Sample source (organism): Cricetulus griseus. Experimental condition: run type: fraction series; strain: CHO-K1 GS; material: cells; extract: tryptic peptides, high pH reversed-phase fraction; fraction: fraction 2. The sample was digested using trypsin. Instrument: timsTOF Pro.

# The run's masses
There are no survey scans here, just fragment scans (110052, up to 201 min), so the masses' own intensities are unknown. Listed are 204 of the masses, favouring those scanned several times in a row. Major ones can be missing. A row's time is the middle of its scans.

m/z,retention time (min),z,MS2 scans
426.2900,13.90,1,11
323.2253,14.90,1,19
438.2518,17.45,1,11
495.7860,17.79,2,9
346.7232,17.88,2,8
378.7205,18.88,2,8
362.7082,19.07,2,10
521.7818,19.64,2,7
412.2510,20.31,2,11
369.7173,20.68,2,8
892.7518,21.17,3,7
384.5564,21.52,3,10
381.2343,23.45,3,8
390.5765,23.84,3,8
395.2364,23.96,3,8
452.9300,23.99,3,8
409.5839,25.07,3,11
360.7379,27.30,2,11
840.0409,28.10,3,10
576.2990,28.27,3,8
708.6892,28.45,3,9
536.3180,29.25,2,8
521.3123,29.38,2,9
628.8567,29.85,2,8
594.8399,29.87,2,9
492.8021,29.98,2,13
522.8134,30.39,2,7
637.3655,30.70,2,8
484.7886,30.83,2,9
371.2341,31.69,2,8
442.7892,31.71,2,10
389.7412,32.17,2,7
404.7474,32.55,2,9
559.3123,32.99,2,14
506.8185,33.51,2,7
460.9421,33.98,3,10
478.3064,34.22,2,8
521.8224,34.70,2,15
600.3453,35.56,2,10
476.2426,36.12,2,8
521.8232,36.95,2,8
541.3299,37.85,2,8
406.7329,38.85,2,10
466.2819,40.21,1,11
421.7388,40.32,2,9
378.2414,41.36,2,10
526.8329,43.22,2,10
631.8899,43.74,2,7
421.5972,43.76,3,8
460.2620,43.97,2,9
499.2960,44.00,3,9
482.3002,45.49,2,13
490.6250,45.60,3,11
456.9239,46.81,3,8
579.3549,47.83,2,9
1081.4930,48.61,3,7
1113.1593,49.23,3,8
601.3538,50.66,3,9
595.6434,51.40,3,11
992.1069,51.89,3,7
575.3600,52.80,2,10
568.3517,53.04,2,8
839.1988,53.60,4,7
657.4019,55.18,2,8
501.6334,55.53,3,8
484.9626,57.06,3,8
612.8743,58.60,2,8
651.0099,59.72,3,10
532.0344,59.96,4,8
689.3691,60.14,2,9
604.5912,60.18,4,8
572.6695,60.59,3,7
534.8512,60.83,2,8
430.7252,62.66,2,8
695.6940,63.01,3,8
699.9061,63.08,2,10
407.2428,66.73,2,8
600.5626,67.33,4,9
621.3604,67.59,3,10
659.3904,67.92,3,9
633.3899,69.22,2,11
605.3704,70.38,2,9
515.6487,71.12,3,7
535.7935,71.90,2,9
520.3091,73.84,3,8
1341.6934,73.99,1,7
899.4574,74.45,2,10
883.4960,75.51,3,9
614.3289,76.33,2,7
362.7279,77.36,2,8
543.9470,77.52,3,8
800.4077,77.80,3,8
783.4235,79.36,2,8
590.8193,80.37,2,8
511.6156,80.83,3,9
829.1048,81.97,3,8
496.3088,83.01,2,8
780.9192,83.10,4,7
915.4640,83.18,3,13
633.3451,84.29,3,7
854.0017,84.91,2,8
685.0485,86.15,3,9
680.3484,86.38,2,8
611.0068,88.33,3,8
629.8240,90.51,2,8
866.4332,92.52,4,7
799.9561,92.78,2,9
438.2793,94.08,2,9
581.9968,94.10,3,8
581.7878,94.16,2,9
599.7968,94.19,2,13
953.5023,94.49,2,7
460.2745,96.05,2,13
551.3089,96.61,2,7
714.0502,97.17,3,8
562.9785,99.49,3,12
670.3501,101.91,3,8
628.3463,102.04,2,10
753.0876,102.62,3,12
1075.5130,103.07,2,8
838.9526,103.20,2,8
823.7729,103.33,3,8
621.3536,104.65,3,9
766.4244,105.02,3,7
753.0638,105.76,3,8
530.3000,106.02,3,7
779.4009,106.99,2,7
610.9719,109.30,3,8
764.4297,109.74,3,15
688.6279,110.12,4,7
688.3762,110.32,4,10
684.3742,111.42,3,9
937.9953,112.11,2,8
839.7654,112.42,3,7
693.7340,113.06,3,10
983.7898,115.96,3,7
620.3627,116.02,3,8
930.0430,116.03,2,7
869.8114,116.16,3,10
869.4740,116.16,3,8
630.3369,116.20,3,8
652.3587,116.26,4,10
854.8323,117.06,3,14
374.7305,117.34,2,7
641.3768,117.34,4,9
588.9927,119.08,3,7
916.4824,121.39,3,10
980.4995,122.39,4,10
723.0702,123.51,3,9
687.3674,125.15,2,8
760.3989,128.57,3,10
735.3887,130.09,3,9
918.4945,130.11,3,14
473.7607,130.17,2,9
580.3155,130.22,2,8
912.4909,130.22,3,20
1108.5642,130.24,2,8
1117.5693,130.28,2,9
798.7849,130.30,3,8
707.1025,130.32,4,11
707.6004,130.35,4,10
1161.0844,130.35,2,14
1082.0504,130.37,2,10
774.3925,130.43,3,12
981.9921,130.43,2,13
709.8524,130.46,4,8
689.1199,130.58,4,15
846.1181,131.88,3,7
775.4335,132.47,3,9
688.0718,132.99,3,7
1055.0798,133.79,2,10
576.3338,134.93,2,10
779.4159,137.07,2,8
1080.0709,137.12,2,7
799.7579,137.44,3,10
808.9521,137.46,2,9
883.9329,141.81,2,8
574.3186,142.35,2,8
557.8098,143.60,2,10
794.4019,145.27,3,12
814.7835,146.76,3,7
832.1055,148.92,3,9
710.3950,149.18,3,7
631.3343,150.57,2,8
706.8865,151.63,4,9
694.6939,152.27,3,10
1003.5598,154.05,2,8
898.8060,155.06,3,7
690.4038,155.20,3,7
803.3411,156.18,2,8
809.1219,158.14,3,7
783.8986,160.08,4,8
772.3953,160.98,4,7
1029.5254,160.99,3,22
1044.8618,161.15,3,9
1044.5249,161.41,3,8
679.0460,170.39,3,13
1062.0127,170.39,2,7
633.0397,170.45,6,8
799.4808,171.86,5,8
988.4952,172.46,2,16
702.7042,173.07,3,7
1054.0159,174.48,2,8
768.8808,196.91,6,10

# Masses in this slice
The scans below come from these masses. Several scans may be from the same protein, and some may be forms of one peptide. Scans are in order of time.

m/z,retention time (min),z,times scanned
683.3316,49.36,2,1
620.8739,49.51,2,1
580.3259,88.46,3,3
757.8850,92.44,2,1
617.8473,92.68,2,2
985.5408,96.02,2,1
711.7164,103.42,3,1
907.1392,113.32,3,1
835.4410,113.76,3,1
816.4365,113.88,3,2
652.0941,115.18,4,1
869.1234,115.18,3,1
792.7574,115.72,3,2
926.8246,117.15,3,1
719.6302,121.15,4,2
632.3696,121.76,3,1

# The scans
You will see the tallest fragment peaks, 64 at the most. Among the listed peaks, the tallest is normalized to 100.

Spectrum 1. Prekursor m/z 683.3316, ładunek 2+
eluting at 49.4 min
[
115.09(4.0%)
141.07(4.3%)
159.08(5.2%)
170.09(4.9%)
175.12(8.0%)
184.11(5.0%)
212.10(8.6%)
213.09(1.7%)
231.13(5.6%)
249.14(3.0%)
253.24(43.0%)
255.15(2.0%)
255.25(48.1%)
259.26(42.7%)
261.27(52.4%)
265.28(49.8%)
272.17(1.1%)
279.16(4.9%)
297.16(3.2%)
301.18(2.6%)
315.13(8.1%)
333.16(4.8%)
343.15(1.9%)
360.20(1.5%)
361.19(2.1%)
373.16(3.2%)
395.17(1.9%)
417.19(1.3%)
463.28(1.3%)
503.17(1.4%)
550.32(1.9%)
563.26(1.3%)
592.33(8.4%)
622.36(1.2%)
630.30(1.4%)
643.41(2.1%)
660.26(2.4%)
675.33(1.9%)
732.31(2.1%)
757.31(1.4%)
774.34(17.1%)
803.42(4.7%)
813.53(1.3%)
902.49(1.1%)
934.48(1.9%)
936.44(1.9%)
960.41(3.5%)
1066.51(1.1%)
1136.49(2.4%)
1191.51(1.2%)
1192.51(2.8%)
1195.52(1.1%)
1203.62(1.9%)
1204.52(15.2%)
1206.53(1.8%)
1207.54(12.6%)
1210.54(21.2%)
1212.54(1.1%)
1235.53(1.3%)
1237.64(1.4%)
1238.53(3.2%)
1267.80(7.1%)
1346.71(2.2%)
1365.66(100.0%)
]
Explained peaks: 175.12 -> y1 +R, 272.17 -> y2 +P, 774.34 -> y6, 960.41 -> y8 +GE, 463.28 -> b2 +[TMTpro]-TG, 592.33 -> b3 +E, 803.42 -> b5 +PN, 934.48 -> b6 +M, 255.15 -> y2-NH3, 660.26 -> y5-NH3, 757.31 -> y6-NH3, 1365.66 -> precursor
Ranking:
- [TMTpro]-TGEPNMC[Carbamidomethyl]PR [90%]
From: Cysteine-rich protein 2 (Crip2, A0A9J7JS12)

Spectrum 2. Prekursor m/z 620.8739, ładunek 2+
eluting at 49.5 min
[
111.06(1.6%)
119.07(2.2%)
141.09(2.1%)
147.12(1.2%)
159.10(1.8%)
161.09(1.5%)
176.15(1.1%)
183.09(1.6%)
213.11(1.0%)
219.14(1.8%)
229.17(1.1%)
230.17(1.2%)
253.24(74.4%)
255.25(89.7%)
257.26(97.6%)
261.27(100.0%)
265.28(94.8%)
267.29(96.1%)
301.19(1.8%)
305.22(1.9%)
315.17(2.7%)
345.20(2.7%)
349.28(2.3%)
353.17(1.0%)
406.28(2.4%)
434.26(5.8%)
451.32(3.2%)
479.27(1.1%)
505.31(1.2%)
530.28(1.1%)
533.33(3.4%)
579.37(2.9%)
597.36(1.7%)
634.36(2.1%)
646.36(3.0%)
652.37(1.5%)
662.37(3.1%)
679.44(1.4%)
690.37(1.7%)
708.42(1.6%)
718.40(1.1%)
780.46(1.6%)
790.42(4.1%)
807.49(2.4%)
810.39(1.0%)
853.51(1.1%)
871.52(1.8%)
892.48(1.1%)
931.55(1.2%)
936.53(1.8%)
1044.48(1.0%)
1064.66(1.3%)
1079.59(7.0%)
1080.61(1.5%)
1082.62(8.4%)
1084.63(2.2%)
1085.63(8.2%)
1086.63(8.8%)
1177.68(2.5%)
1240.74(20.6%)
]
Explained peaks: no assignments
Ranking: not identified

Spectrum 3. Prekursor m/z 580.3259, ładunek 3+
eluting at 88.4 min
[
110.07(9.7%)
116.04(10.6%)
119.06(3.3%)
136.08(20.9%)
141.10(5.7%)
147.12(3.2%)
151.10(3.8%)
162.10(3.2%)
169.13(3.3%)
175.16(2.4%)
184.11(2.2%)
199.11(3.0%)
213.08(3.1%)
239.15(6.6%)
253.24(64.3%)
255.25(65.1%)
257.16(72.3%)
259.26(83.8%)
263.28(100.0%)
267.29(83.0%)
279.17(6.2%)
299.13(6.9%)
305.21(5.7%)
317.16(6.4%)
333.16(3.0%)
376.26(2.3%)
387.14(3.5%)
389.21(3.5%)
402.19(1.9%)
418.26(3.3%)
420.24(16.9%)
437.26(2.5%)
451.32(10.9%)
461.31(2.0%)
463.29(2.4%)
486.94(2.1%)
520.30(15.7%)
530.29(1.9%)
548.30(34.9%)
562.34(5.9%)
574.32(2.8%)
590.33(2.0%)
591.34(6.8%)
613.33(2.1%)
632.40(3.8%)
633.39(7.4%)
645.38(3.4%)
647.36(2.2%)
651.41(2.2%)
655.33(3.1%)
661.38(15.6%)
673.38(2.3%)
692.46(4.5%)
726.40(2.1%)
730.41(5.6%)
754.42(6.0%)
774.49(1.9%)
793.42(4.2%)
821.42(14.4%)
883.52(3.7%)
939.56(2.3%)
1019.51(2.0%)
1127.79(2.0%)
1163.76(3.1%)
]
Explained peaks: 451.32 -> y1 +K[TMTpro], 692.46 -> y3 +IQ, 420.24 -> b1 +[TMTpro]-D, 548.30 -> b2 +Q, 661.38 -> b3 +I, 821.42 -> b4 +C[Carbamidomethyl], 530.29 -> b2-H2O, 520.30 -> a2, 633.39 -> a3, 793.42 -> a4, 574.32 -> precursor-H2O(3+), 305.21 -> tag ion
Ranking:
- [TMTpro]-DQIC[Carbamidomethyl]PEIQK[TMTpro] [99%]
From: 60S ribosomal protein L6 (I79_004246, G3H278)

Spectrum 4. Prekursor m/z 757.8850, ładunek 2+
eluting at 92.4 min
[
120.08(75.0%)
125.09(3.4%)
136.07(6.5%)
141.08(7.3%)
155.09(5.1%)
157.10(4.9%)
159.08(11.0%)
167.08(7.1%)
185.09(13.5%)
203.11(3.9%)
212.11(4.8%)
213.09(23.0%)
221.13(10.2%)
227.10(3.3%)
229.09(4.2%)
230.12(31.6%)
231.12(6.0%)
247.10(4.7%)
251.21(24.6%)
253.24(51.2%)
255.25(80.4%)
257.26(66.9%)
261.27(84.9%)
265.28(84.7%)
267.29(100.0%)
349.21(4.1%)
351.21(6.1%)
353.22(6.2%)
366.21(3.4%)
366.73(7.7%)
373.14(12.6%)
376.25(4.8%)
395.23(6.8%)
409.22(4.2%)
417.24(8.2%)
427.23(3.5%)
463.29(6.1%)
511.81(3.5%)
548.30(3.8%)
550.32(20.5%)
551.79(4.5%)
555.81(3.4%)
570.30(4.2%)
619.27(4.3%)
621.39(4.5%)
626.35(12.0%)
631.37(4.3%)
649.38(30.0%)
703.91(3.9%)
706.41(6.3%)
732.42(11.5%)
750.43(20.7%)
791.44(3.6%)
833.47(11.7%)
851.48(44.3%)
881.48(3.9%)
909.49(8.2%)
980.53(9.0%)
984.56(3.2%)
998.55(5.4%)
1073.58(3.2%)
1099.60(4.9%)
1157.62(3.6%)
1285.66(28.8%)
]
Explained peaks: 230.12 -> y2 +PN, 376.25 -> b1 +[TMTpro]-A, 463.29 -> b2 +S, 550.32 -> b3 +S, 649.38 -> b4 +V, 750.43 -> b5 +T, 851.48 -> b6 +T, 998.55 -> b7 +F, 1099.60 -> b8 +T, 1285.66 -> b10 +GE, 213.09 -> y2-NH3, 631.37 -> b4-H2O, 732.42 -> b5-H2O, 833.47 -> b6-H2O, 980.53 -> b7-H2O, 621.39 -> a4, 120.08 -> imm F
Ranking:
- [TMTpro]-ASSVTTFTGEPN [99%]
From: Cysteine-rich protein 2 (Crip2, A0A9J7JS12)

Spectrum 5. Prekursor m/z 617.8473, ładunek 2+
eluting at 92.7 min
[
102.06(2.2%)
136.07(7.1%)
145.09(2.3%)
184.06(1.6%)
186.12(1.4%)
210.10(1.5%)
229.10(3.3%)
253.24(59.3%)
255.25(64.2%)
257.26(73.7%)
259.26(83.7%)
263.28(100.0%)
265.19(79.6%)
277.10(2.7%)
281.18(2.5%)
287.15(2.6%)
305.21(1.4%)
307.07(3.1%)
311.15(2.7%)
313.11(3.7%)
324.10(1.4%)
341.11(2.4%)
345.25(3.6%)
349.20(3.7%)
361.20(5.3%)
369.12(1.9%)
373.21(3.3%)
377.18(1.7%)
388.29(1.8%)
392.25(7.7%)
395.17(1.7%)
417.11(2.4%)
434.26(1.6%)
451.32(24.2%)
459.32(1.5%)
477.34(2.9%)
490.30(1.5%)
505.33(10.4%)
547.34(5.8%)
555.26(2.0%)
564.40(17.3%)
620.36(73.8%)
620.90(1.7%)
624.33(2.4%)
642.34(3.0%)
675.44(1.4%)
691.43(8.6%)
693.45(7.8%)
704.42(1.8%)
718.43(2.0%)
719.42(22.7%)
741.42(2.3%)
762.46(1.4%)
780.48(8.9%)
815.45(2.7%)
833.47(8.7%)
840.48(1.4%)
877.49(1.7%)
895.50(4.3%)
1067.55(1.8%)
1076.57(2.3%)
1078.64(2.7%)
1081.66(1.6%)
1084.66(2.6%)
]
Explained peaks: no assignments
Ranking: unknown

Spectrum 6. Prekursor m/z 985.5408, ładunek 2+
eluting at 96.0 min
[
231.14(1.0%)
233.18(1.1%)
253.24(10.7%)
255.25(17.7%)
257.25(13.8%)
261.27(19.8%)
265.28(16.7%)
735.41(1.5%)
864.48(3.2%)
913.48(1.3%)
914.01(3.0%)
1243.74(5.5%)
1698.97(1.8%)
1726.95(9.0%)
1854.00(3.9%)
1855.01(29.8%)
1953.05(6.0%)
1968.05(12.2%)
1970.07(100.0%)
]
Explained peaks: 1243.74 -> b5, 735.41 -> b7(2+) +PE, 1726.95 -> b10 +GTV, 1855.01 -> b11 +Q, 1970.07 -> precursor
Ranking:
- [TMTpro]-IYDK[TMTpro]DPEGTVQP [70%]
From: Cysteine-rich protein 2 (Crip2, A0A9J7JS12), if the peptide is right

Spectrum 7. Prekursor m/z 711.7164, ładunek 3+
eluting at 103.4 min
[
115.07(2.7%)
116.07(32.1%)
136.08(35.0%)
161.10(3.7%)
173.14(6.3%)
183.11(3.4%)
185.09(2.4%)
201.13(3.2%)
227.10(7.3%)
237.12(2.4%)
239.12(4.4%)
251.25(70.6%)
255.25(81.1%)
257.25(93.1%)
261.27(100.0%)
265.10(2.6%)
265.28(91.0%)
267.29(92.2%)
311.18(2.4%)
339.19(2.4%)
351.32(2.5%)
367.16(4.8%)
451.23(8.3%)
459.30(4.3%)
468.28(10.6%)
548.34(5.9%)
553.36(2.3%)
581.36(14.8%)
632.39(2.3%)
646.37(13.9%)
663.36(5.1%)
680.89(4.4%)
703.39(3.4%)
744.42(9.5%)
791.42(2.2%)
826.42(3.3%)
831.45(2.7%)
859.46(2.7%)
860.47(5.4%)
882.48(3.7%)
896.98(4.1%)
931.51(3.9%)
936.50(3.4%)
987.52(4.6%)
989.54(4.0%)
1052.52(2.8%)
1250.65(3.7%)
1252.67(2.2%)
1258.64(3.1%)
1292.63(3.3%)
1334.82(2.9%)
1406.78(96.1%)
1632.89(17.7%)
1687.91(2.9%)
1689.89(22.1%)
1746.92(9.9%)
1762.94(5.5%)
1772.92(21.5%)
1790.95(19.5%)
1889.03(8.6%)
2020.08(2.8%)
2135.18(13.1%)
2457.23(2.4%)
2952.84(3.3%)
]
Explained peaks: 116.07 -> y1 +P, 468.28 -> b1 +[TMTpro]-Y, 581.36 -> b2 +I, 744.42 -> b3 +Y, 859.46 -> b4 +D, 646.37 -> b5(2+) +K[TMTpro], 1406.78 -> b6 +D, 1632.89 -> b8 +PE, 1689.89 -> b9 +G, 1790.95 -> b10 +T, 227.10 -> y2-NH3, 1772.92 -> b10-H2O, 936.50 -> b11-H2O(2+), 553.36 -> a2, 831.45 -> a4, 1762.94 -> a10, 826.42 -> int. YDK[TMTpro]D, 136.08 -> imm Y
Ranking:
- [TMTpro]-YIYDK[TMTpro]DPEGTVQP [99%]
From: Cysteine-rich protein 2 (Crip2, A0A9J7JS12)

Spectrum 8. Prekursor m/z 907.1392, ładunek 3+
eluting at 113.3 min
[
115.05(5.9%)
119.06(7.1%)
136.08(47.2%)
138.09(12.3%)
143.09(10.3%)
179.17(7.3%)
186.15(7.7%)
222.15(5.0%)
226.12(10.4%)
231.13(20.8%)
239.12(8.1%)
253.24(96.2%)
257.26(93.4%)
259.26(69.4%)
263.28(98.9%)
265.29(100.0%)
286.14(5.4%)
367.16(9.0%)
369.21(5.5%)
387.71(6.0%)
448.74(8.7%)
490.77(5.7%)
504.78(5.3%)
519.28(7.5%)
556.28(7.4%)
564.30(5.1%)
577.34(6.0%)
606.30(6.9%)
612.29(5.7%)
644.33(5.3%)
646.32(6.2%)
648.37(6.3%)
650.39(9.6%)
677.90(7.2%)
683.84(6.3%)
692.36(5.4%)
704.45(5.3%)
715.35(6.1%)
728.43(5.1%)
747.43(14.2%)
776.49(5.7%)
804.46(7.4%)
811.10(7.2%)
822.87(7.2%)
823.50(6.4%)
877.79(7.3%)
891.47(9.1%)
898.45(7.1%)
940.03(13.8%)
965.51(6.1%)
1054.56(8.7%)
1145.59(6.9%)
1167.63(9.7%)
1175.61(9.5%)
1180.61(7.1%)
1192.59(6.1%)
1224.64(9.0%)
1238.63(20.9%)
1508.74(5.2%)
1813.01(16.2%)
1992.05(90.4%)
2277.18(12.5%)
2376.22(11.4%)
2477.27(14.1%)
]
Explained peaks: 577.34 -> b3 +[TMTpro]-NTG, 648.37 -> b4 +A, 747.43 -> b5 +V, 804.46 -> b6 +G, 1054.56 -> b8 +SY, 1167.63 -> b9 +I, 1238.63 -> b18(2+), 226.12 -> y2-H2O, 612.29 -> y6-H2O, 1180.61 -> b17-NH3(2+), 136.08 -> imm Y
Ranking:
- [TMTpro]-NTGAVGSYIYDK[TMTpro]DPEGTVQP [40%]
From: Cysteine-rich protein 2 (Crip2, A0A9J7JS12), if the peptide is right

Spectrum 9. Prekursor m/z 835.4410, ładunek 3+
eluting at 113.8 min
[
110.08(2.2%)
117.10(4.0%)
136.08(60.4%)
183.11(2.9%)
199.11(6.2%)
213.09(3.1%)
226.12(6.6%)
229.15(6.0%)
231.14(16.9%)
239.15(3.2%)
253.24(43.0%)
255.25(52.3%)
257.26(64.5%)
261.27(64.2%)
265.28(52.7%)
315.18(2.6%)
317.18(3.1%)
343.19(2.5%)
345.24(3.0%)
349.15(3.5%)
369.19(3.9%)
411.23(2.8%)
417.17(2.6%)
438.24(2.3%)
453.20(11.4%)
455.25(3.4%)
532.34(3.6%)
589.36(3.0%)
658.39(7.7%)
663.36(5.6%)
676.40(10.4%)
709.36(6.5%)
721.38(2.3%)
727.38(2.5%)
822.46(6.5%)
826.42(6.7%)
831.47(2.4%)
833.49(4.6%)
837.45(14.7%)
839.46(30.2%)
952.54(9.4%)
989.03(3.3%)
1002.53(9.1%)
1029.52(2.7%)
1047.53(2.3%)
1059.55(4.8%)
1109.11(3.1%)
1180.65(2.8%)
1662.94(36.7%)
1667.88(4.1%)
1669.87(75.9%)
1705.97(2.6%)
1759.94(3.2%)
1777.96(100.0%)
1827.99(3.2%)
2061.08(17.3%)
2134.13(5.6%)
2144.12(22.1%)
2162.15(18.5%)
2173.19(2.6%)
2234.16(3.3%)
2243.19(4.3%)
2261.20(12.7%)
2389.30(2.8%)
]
Relative to scan 7, the neutral mass is about 371.17 Da heavier. Shifted by that mass: that scan's b1 to 839.46 (b6 here), b2 to 952.54 (b7 here), b6 to 1777.96 (b11 here), b9 to 2061.08 (b14 here), b10 to 2162.15 (b15 here).
Explained peaks: 343.19 -> y3 +VQP, 532.34 -> b3 +[TMTpro]-GAV, 589.36 -> b4 +G, 676.40 -> b5 +S, 839.46 -> b6 +Y, 952.54 -> b7 +I, 1662.94 -> b10 +YDK[TMTpro], 1777.96 -> b11 +D, 1002.53 -> b13(2+) +PE, 2061.08 -> b14 +G, 2162.15 -> b15 +T, 2261.20 -> b16 +V, 226.12 -> y2-H2O, 709.36 -> y7-H2O, 658.39 -> b5-H2O, 1759.94 -> b11-H2O, 2144.12 -> b15-H2O, 2243.19 -> b16-H2O, 2134.13 -> a15, 663.36 -> int. DK[TMTpro]D, 136.08 -> imm Y
Ranking:
- [TMTpro]-GAVGSYIYDK[TMTpro]DPEGTVQP [98%]
From: Cysteine-rich protein 2 (Crip2, A0A9J7JS12)

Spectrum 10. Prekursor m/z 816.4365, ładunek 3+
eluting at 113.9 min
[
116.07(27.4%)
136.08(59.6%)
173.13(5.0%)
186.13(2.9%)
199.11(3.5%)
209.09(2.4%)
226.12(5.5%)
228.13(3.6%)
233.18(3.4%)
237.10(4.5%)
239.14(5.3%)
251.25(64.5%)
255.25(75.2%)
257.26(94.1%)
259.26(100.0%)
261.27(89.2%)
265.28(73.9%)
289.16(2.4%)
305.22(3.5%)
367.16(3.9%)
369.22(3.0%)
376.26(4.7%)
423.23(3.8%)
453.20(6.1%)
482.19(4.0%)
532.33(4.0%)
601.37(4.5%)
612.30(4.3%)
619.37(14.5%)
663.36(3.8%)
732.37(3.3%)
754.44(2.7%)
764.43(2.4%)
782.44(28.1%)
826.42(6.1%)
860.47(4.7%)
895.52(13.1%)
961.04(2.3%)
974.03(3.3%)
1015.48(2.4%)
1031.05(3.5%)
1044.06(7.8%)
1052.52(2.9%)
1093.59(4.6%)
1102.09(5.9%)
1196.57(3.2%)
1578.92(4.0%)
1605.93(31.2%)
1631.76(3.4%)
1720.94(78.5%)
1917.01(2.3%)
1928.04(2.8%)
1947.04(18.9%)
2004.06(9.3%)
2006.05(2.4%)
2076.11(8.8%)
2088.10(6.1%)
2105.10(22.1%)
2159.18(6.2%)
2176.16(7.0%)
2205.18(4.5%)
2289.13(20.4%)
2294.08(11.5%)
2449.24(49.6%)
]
Compared with scan 9, this peptide measures about 57.01 Da lighter. Moved by the same mass: that scan's b5 to 619.37 (b4 here), b6 to 782.44 (b5 here), b7 to 895.52 (b6 here), b10 to 1605.93 (b9 here), b11 to 1720.94 (b10 here).
Explained peaks: 116.07 -> y1 +P, 532.33 -> b3 +[TMTpro]-AVG, 619.37 -> b4 +S, 782.44 -> b5 +Y, 895.52 -> b6 +I, 1605.93 -> b9 +YDK[TMTpro], 1720.94 -> b10 +D, 1947.04 -> b12 +PE, 974.03 -> b12(2+), 2004.06 -> b13 +G, 2105.10 -> b14 +T, 612.30 -> y6-H2O, 601.37 -> b4-H2O, 764.43 -> b5-H2O, 2088.10 -> b14-NH3, 1044.06 -> b14-H2O(2+), 1093.59 -> b15-H2O(2+), 754.44 -> a5, 663.36 -> int. DK[TMTpro]D, 136.08 -> imm Y
Ranking:
- [TMTpro]-AVGSYIYDK[TMTpro]DPEGTVQP [98%]
From: Cysteine-rich protein 2 (Crip2, A0A9J7JS12)

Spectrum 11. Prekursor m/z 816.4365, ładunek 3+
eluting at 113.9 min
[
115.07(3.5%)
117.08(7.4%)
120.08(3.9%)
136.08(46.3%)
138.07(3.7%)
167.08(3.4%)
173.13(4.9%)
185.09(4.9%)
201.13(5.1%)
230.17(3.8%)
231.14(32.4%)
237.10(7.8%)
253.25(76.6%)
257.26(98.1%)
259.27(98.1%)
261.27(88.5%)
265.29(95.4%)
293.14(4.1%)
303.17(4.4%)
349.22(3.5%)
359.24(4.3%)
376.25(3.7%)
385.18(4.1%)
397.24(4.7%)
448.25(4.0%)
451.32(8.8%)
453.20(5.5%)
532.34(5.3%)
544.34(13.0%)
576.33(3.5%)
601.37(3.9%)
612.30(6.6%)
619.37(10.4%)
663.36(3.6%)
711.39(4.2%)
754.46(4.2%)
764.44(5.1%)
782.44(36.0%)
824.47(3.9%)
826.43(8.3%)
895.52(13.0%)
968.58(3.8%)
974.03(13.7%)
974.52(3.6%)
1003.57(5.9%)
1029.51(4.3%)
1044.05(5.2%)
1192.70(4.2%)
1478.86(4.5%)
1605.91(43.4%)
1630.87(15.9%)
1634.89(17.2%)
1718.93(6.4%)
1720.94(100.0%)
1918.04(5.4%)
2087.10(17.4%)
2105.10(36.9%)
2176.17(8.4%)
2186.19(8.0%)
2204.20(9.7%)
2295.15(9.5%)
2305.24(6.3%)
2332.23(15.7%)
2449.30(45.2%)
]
Same precursor as scan 10 and at about the same time. Recurring here: that scan's b3, b4, b5, b6, b9, b10, b12(2+) and b14.
Explained peaks: 376.25 -> b1 +[TMTpro]-A, 532.34 -> b3 +VG, 619.37 -> b4 +S, 782.44 -> b5 +Y, 895.52 -> b6 +I, 1605.91 -> b9 +YDK[TMTpro], 1720.94 -> b10 +D, 974.03 -> b12(2+) +PE, 2105.10 -> b14 +GT, 2204.20 -> b15 +V, 2332.23 -> b16 +Q, 612.30 -> y6-H2O, 601.37 -> b4-H2O, 764.44 -> b5-H2O, 2087.10 -> b14-H2O, 1044.05 -> b14-H2O(2+), 2186.19 -> b15-H2O, 2176.17 -> a15, 663.36 -> int. DK[TMTpro]D, 136.08 -> imm Y
Ranking:
- [TMTpro]-AVGSYIYDK[TMTpro]DPEGTVQP [98%]
From: Cysteine-rich protein 2 (Crip2, A0A9J7JS12)

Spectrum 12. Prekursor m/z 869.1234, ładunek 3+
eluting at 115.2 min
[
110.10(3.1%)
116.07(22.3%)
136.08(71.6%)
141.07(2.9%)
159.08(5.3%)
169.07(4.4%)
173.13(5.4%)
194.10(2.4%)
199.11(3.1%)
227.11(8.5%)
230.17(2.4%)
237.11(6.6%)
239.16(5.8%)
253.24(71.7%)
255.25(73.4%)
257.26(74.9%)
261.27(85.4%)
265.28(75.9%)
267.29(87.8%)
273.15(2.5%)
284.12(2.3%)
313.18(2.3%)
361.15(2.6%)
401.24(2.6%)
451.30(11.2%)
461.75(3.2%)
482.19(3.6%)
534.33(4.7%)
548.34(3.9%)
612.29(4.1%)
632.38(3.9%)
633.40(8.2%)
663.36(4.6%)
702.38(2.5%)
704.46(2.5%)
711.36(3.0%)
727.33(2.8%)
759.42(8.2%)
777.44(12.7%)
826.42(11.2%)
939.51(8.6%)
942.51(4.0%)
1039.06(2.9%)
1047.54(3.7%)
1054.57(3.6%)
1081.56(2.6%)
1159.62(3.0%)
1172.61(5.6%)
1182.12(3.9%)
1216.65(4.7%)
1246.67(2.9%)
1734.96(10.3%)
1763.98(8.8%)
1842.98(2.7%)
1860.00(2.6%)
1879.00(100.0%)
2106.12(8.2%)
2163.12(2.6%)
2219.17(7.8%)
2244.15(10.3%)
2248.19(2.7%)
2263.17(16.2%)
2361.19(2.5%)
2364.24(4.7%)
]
Compared with scan 9, this peptide measures about 101.05 Da heavier. Shifted by that mass: that scan's b3 to 633.40 (b4 here), b5 to 777.44 (b6 here), b10 to 1763.98 (b11 here), b11 to 1879.00 (b12 here), b15 to 2263.17 (b16 here).
Explained peaks: 116.07 -> y1 +P, 534.33 -> b3 +[TMTpro]-TGA, 633.40 -> b4 +V, 777.44 -> b6 +GS, 1216.65 -> b9 +YIY, 1763.98 -> b11 +DK[TMTpro], 1879.00 -> b12 +D, 1081.56 -> b15(2+) +PEG, 2263.17 -> b16 +T, 227.11 -> y2-NH3, 612.29 -> y6-H2O, 759.42 -> b6-H2O, 1172.61 -> b17-H2O(2+), 136.08 -> imm Y
Ranking:
- [TMTpro]-TGAVGSYIYDK[TMTpro]DPEGTVQP [99%]
From: Cysteine-rich protein 2 (Crip2, A0A9J7JS12)

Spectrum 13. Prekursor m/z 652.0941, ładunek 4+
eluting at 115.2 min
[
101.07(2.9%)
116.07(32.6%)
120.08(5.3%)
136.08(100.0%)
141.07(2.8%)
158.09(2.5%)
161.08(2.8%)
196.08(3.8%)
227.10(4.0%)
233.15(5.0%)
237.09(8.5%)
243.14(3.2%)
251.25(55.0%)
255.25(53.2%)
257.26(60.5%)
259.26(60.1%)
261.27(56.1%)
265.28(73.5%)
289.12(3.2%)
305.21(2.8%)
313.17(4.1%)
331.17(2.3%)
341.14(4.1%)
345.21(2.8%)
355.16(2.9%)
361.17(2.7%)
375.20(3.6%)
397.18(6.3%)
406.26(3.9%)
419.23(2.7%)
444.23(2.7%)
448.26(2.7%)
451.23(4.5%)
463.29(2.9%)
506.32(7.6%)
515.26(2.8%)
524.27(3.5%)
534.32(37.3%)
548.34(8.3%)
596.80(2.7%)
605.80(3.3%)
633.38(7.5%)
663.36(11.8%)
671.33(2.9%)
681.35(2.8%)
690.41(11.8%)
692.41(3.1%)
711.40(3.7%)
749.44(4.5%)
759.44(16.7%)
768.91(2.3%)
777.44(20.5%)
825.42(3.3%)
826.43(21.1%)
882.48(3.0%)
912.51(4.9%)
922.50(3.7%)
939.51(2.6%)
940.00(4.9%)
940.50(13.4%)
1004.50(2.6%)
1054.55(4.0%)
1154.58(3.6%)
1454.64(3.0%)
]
Same neutral mass as scan 12, in a different charge state and at about the same time. Shared peaks include scan 12's b3, b4, b6 and y1.
Explained peaks: 116.07 -> y1 +P, 406.26 -> b1 +[TMTpro]-T, 463.29 -> b2 +G, 534.32 -> b3 +A, 633.38 -> b4 +V, 690.41 -> b5 +G, 777.44 -> b6 +S, 940.50 -> b7 +Y, 882.48 -> b11(2+), 940.00 -> b12(2+) +D, 227.10 -> y2-NH3, 759.44 -> b6-H2O, 922.50 -> b7-H2O, 506.32 -> a3, 749.44 -> a6, 912.51 -> a7, 663.36 -> int. DK[TMTpro]D, 711.40 -> int. YDK[TMTpro], 826.43 -> int. YDK[TMTpro]D, 101.07 -> imm Q, 136.08 -> imm Y, 305.21 -> tag ion
Ranking:
- [TMTpro]-TGAVGSYIYDK[TMTpro]DPEGTVQP [99%]
From: Cysteine-rich protein 2 (Crip2, A0A9J7JS12)

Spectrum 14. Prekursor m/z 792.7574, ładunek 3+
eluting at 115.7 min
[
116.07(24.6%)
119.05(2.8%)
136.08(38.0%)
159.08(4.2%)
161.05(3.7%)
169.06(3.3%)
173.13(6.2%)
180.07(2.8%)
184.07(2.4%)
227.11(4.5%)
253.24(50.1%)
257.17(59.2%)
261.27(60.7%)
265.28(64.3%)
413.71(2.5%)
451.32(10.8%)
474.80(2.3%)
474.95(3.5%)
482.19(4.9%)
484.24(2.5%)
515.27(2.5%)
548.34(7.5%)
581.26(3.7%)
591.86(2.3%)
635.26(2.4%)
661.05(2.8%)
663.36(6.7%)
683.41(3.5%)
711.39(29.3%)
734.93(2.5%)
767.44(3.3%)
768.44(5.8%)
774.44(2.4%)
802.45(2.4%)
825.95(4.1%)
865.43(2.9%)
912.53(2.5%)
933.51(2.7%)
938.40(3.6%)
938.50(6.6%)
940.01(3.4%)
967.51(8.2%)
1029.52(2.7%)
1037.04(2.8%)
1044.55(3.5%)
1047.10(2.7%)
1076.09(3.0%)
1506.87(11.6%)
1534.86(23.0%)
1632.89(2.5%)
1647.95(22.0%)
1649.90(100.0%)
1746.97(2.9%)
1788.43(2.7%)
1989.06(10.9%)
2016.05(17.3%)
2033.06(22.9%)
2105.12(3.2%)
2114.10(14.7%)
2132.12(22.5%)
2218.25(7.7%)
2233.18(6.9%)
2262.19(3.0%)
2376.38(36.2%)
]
Relative to scan 10, the neutral mass is about 71.04 Da lighter. The peaks in common include that scan's y1. Moved by the same mass, divided by the ion's charge: scan 10's b4 to 548.34 (b3 here), b5 to 711.39 (b4 here), b9 to 1534.86 (b8 here), b10 to 1649.90 (b9 here), b12(2+) to 938.50 (b11(2+) here).
Explained peaks: 116.07 -> y1 +P, 548.34 -> b3 +[TMTpro]-VGS, 711.39 -> b4 +Y, 1534.86 -> b8, 1649.90 -> b9 +D, 1746.97 -> b10 +P, 938.50 -> b11(2+) +E, 484.24 -> y5-NH3, 1632.89 -> b9-NH3, 2016.05 -> b13-H2O, 683.41 -> a4, 1506.87 -> a8, 663.36 -> int. DK[TMTpro]D, 136.08 -> imm Y
Ranking:
- [TMTpro]-VGSYIYDK[TMTpro]DPEGTVQP [55%]
From: Cysteine-rich protein 2 (Crip2, A0A9J7JS12), if the peptide is right

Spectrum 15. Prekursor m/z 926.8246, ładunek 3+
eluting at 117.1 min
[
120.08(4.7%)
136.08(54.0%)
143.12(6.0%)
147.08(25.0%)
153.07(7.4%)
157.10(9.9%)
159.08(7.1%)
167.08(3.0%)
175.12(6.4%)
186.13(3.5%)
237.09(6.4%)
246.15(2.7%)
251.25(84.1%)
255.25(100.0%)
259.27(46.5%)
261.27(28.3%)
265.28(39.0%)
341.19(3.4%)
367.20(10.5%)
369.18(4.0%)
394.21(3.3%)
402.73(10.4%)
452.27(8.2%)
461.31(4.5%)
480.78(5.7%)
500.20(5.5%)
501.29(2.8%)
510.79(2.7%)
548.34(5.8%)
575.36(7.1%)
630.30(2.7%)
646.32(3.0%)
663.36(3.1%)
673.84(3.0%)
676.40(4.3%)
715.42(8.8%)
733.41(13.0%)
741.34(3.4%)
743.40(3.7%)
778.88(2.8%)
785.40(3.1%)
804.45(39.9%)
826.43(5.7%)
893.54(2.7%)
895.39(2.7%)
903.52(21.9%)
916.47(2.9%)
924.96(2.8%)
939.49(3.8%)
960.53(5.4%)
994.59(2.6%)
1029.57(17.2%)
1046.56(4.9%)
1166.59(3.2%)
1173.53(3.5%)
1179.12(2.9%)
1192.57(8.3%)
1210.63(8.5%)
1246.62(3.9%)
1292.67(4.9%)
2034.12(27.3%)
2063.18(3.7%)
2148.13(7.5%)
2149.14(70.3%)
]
Explained peaks: 147.08 -> y1 +Q, 630.30 -> y6, 1292.67 -> y9 +DK[TMTpro]D, 461.31 -> b2 +[TMTpro]-GV, 575.36 -> b3 +N, 676.40 -> b4 +T, 733.41 -> b5 +G, 804.45 -> b6 +A, 903.52 -> b7 +V, 960.53 -> b8 +G, 1210.63 -> b10 +SY, 2034.12 -> b14, 2149.14 -> b15 +D, 715.42 -> b5-H2O, 1029.57 -> b9-H2O, 1179.12 -> b17-H2O(2+), 663.36 -> int. DK[TMTpro]D, 136.08 -> imm Y
Ranking:
- [TMTpro]-GVNTGAVGSYIYDK[TMTpro]DPEGTVQ [90%]
From: Cysteine-rich protein 2 (Crip2, A0A9J7JS12)

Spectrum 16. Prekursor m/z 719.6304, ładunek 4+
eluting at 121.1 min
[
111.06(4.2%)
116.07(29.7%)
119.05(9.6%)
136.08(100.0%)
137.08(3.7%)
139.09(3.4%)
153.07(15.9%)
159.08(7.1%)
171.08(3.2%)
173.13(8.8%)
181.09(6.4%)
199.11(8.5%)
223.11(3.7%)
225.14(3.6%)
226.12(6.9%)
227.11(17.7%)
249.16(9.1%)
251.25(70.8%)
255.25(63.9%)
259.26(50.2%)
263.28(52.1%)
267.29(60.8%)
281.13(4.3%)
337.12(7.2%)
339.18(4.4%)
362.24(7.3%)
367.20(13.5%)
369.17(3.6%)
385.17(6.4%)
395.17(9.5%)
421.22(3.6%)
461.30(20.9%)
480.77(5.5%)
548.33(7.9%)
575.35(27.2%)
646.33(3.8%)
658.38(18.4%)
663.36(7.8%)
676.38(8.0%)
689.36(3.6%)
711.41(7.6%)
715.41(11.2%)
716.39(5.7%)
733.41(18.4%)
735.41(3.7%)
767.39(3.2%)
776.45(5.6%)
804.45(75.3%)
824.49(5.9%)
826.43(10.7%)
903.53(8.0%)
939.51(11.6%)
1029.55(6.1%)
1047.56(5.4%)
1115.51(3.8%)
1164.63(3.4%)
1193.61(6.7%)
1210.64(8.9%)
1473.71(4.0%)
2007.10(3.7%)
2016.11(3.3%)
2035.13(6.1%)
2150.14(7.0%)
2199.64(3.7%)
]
Compared with scan 15, this peptide measures about 97.04 Da heavier. Recurring here: that scan's b2, b3, b4, b5, b6, b7 and b10.
Explained peaks: 116.07 -> y1 +P, 362.24 -> b1 +[TMTpro]-G, 461.30 -> b2 +V, 575.35 -> b3 +N, 676.38 -> b4 +T, 733.41 -> b5 +G, 804.45 -> b6 +A, 903.53 -> b7 +V, 1047.56 -> b9 +GS, 1210.64 -> b10 +Y, 226.12 -> y2-H2O, 658.38 -> b4-H2O, 715.41 -> b5-H2O, 716.39 -> b5-NH3, 1029.55 -> b9-H2O, 1193.61 -> b10-NH3, 2016.11 -> b14-H2O, 776.45 -> a6, 385.17 -> int. PEGT, 663.36 -> int. DK[TMTpro]D, 824.49 -> int. IYDK[TMTpro], 826.43 -> int. YDK[TMTpro]D, 136.08 -> imm Y
Ranking:
- [TMTpro]-GVNTGAVGSYIYDK[TMTpro]DPEGTVQP [90%]
From: Cysteine-rich protein 2 (Crip2, A0A9J7JS12)

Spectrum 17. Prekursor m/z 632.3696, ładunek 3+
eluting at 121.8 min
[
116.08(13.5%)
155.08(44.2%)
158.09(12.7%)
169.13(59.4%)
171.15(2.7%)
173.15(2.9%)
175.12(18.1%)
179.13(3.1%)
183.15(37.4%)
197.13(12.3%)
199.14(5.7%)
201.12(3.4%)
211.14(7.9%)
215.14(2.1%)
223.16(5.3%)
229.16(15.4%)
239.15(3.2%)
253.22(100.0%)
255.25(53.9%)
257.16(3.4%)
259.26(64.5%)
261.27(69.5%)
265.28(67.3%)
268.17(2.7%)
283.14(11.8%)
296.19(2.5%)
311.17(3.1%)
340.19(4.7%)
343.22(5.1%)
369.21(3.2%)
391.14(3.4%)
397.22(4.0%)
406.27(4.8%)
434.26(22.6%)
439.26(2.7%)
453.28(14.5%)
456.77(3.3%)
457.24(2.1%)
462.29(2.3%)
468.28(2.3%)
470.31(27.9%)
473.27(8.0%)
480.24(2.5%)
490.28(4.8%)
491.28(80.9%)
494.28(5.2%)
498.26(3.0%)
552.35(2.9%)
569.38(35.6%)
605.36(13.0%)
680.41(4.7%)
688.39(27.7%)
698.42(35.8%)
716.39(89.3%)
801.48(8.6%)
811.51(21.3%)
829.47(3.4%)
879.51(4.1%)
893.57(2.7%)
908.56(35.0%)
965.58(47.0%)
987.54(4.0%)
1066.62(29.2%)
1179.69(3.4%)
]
Explained peaks: 175.12 -> y1 +R, 470.31 -> y4 +PVV, 569.38 -> y5 +V, 698.42 -> y6 +E, 811.51 -> y7 +I, 908.56 -> y8 +P, 965.58 -> y9 +G, 1066.62 -> y10 +T, 434.26 -> b1 +[TMTpro]-E, 491.28 -> b2 +G, 716.39 -> b4 +PQ, 829.47 -> b5 +I, 987.54 -> b7 +TG, 158.09 -> y1-NH3, 257.16 -> y2-NH3, 453.28 -> y4-NH3, 552.35 -> y5-NH3, 680.41 -> y6-H2O, 473.27 -> b2-H2O, 406.27 -> a1, 688.39 -> a4, 801.48 -> a5, 155.08 -> int. GP, 169.13 -> int. VP-CO, 183.15 -> int. PI-CO, 197.13 -> int. VP, 211.14 -> int. PI, 215.14 -> int. IT, 268.17 -> int. GPI, 296.19 -> int. VPV, 369.21 -> int. ITGP
Ranking:
- [TMTpro]-EGPQITGPIEVPVVR [99%]
From: Cysteine-rich protein 2 (Crip2, A0A9J7JS12)

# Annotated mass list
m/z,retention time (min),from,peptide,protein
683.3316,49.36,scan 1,[TMTpro]-TGEPNMC[Carbamidomethyl]PR,Crip2
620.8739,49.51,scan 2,unknown,-
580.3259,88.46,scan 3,[TMTpro]-DQIC[Carbamidomethyl]PEIQK[TMTpro],60S ribosomal protein L6 (G3H278)
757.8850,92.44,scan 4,[TMTpro]-ASSVTTFTGEPN,Crip2
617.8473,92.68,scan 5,unknown,-
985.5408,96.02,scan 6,[TMTpro]-IYDK[TMTpro]DPEGTVQP (uncertain),"Crip2, if the peptide is right"
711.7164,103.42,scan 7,[TMTpro]-YIYDK[TMTpro]DPEGTVQP,Crip2
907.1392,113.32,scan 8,[TMTpro]-NTGAVGSYIYDK[TMTpro]DPEGTVQP (only a guess),"Crip2, if the peptide is right"
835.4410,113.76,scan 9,[TMTpro]-GAVGSYIYDK[TMTpro]DPEGTVQP,Crip2
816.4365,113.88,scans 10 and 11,[TMTpro]-AVGSYIYDK[TMTpro]DPEGTVQP,Crip2
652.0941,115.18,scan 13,[TMTpro]-TGAVGSYIYDK[TMTpro]DPEGTVQP,Crip2
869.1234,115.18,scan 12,[TMTpro]-TGAVGSYIYDK[TMTpro]DPEGTVQP,Crip2
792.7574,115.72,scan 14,[TMTpro]-VGSYIYDK[TMTpro]DPEGTVQP (uncertain),"Crip2, if the peptide is right"
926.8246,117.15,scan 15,[TMTpro]-GVNTGAVGSYIYDK[TMTpro]DPEGTVQ,Crip2
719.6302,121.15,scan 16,[TMTpro]-GVNTGAVGSYIYDK[TMTpro]DPEGTVQP,Crip2
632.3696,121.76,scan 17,[TMTpro]-EGPQITGPIEVPVVR,Crip2

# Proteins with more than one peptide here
- Scans 1, 4, 7, 9, 10, 11, 12, 13, 15, 16 and 17: 9 peptides of Cysteine-rich protein 2 (Crip2, A0A9J7JS12). These scans cover residues 113-127, 143-158 and 217-238 of its 238 residues. Scans 6, 8 and 14 may belong here too.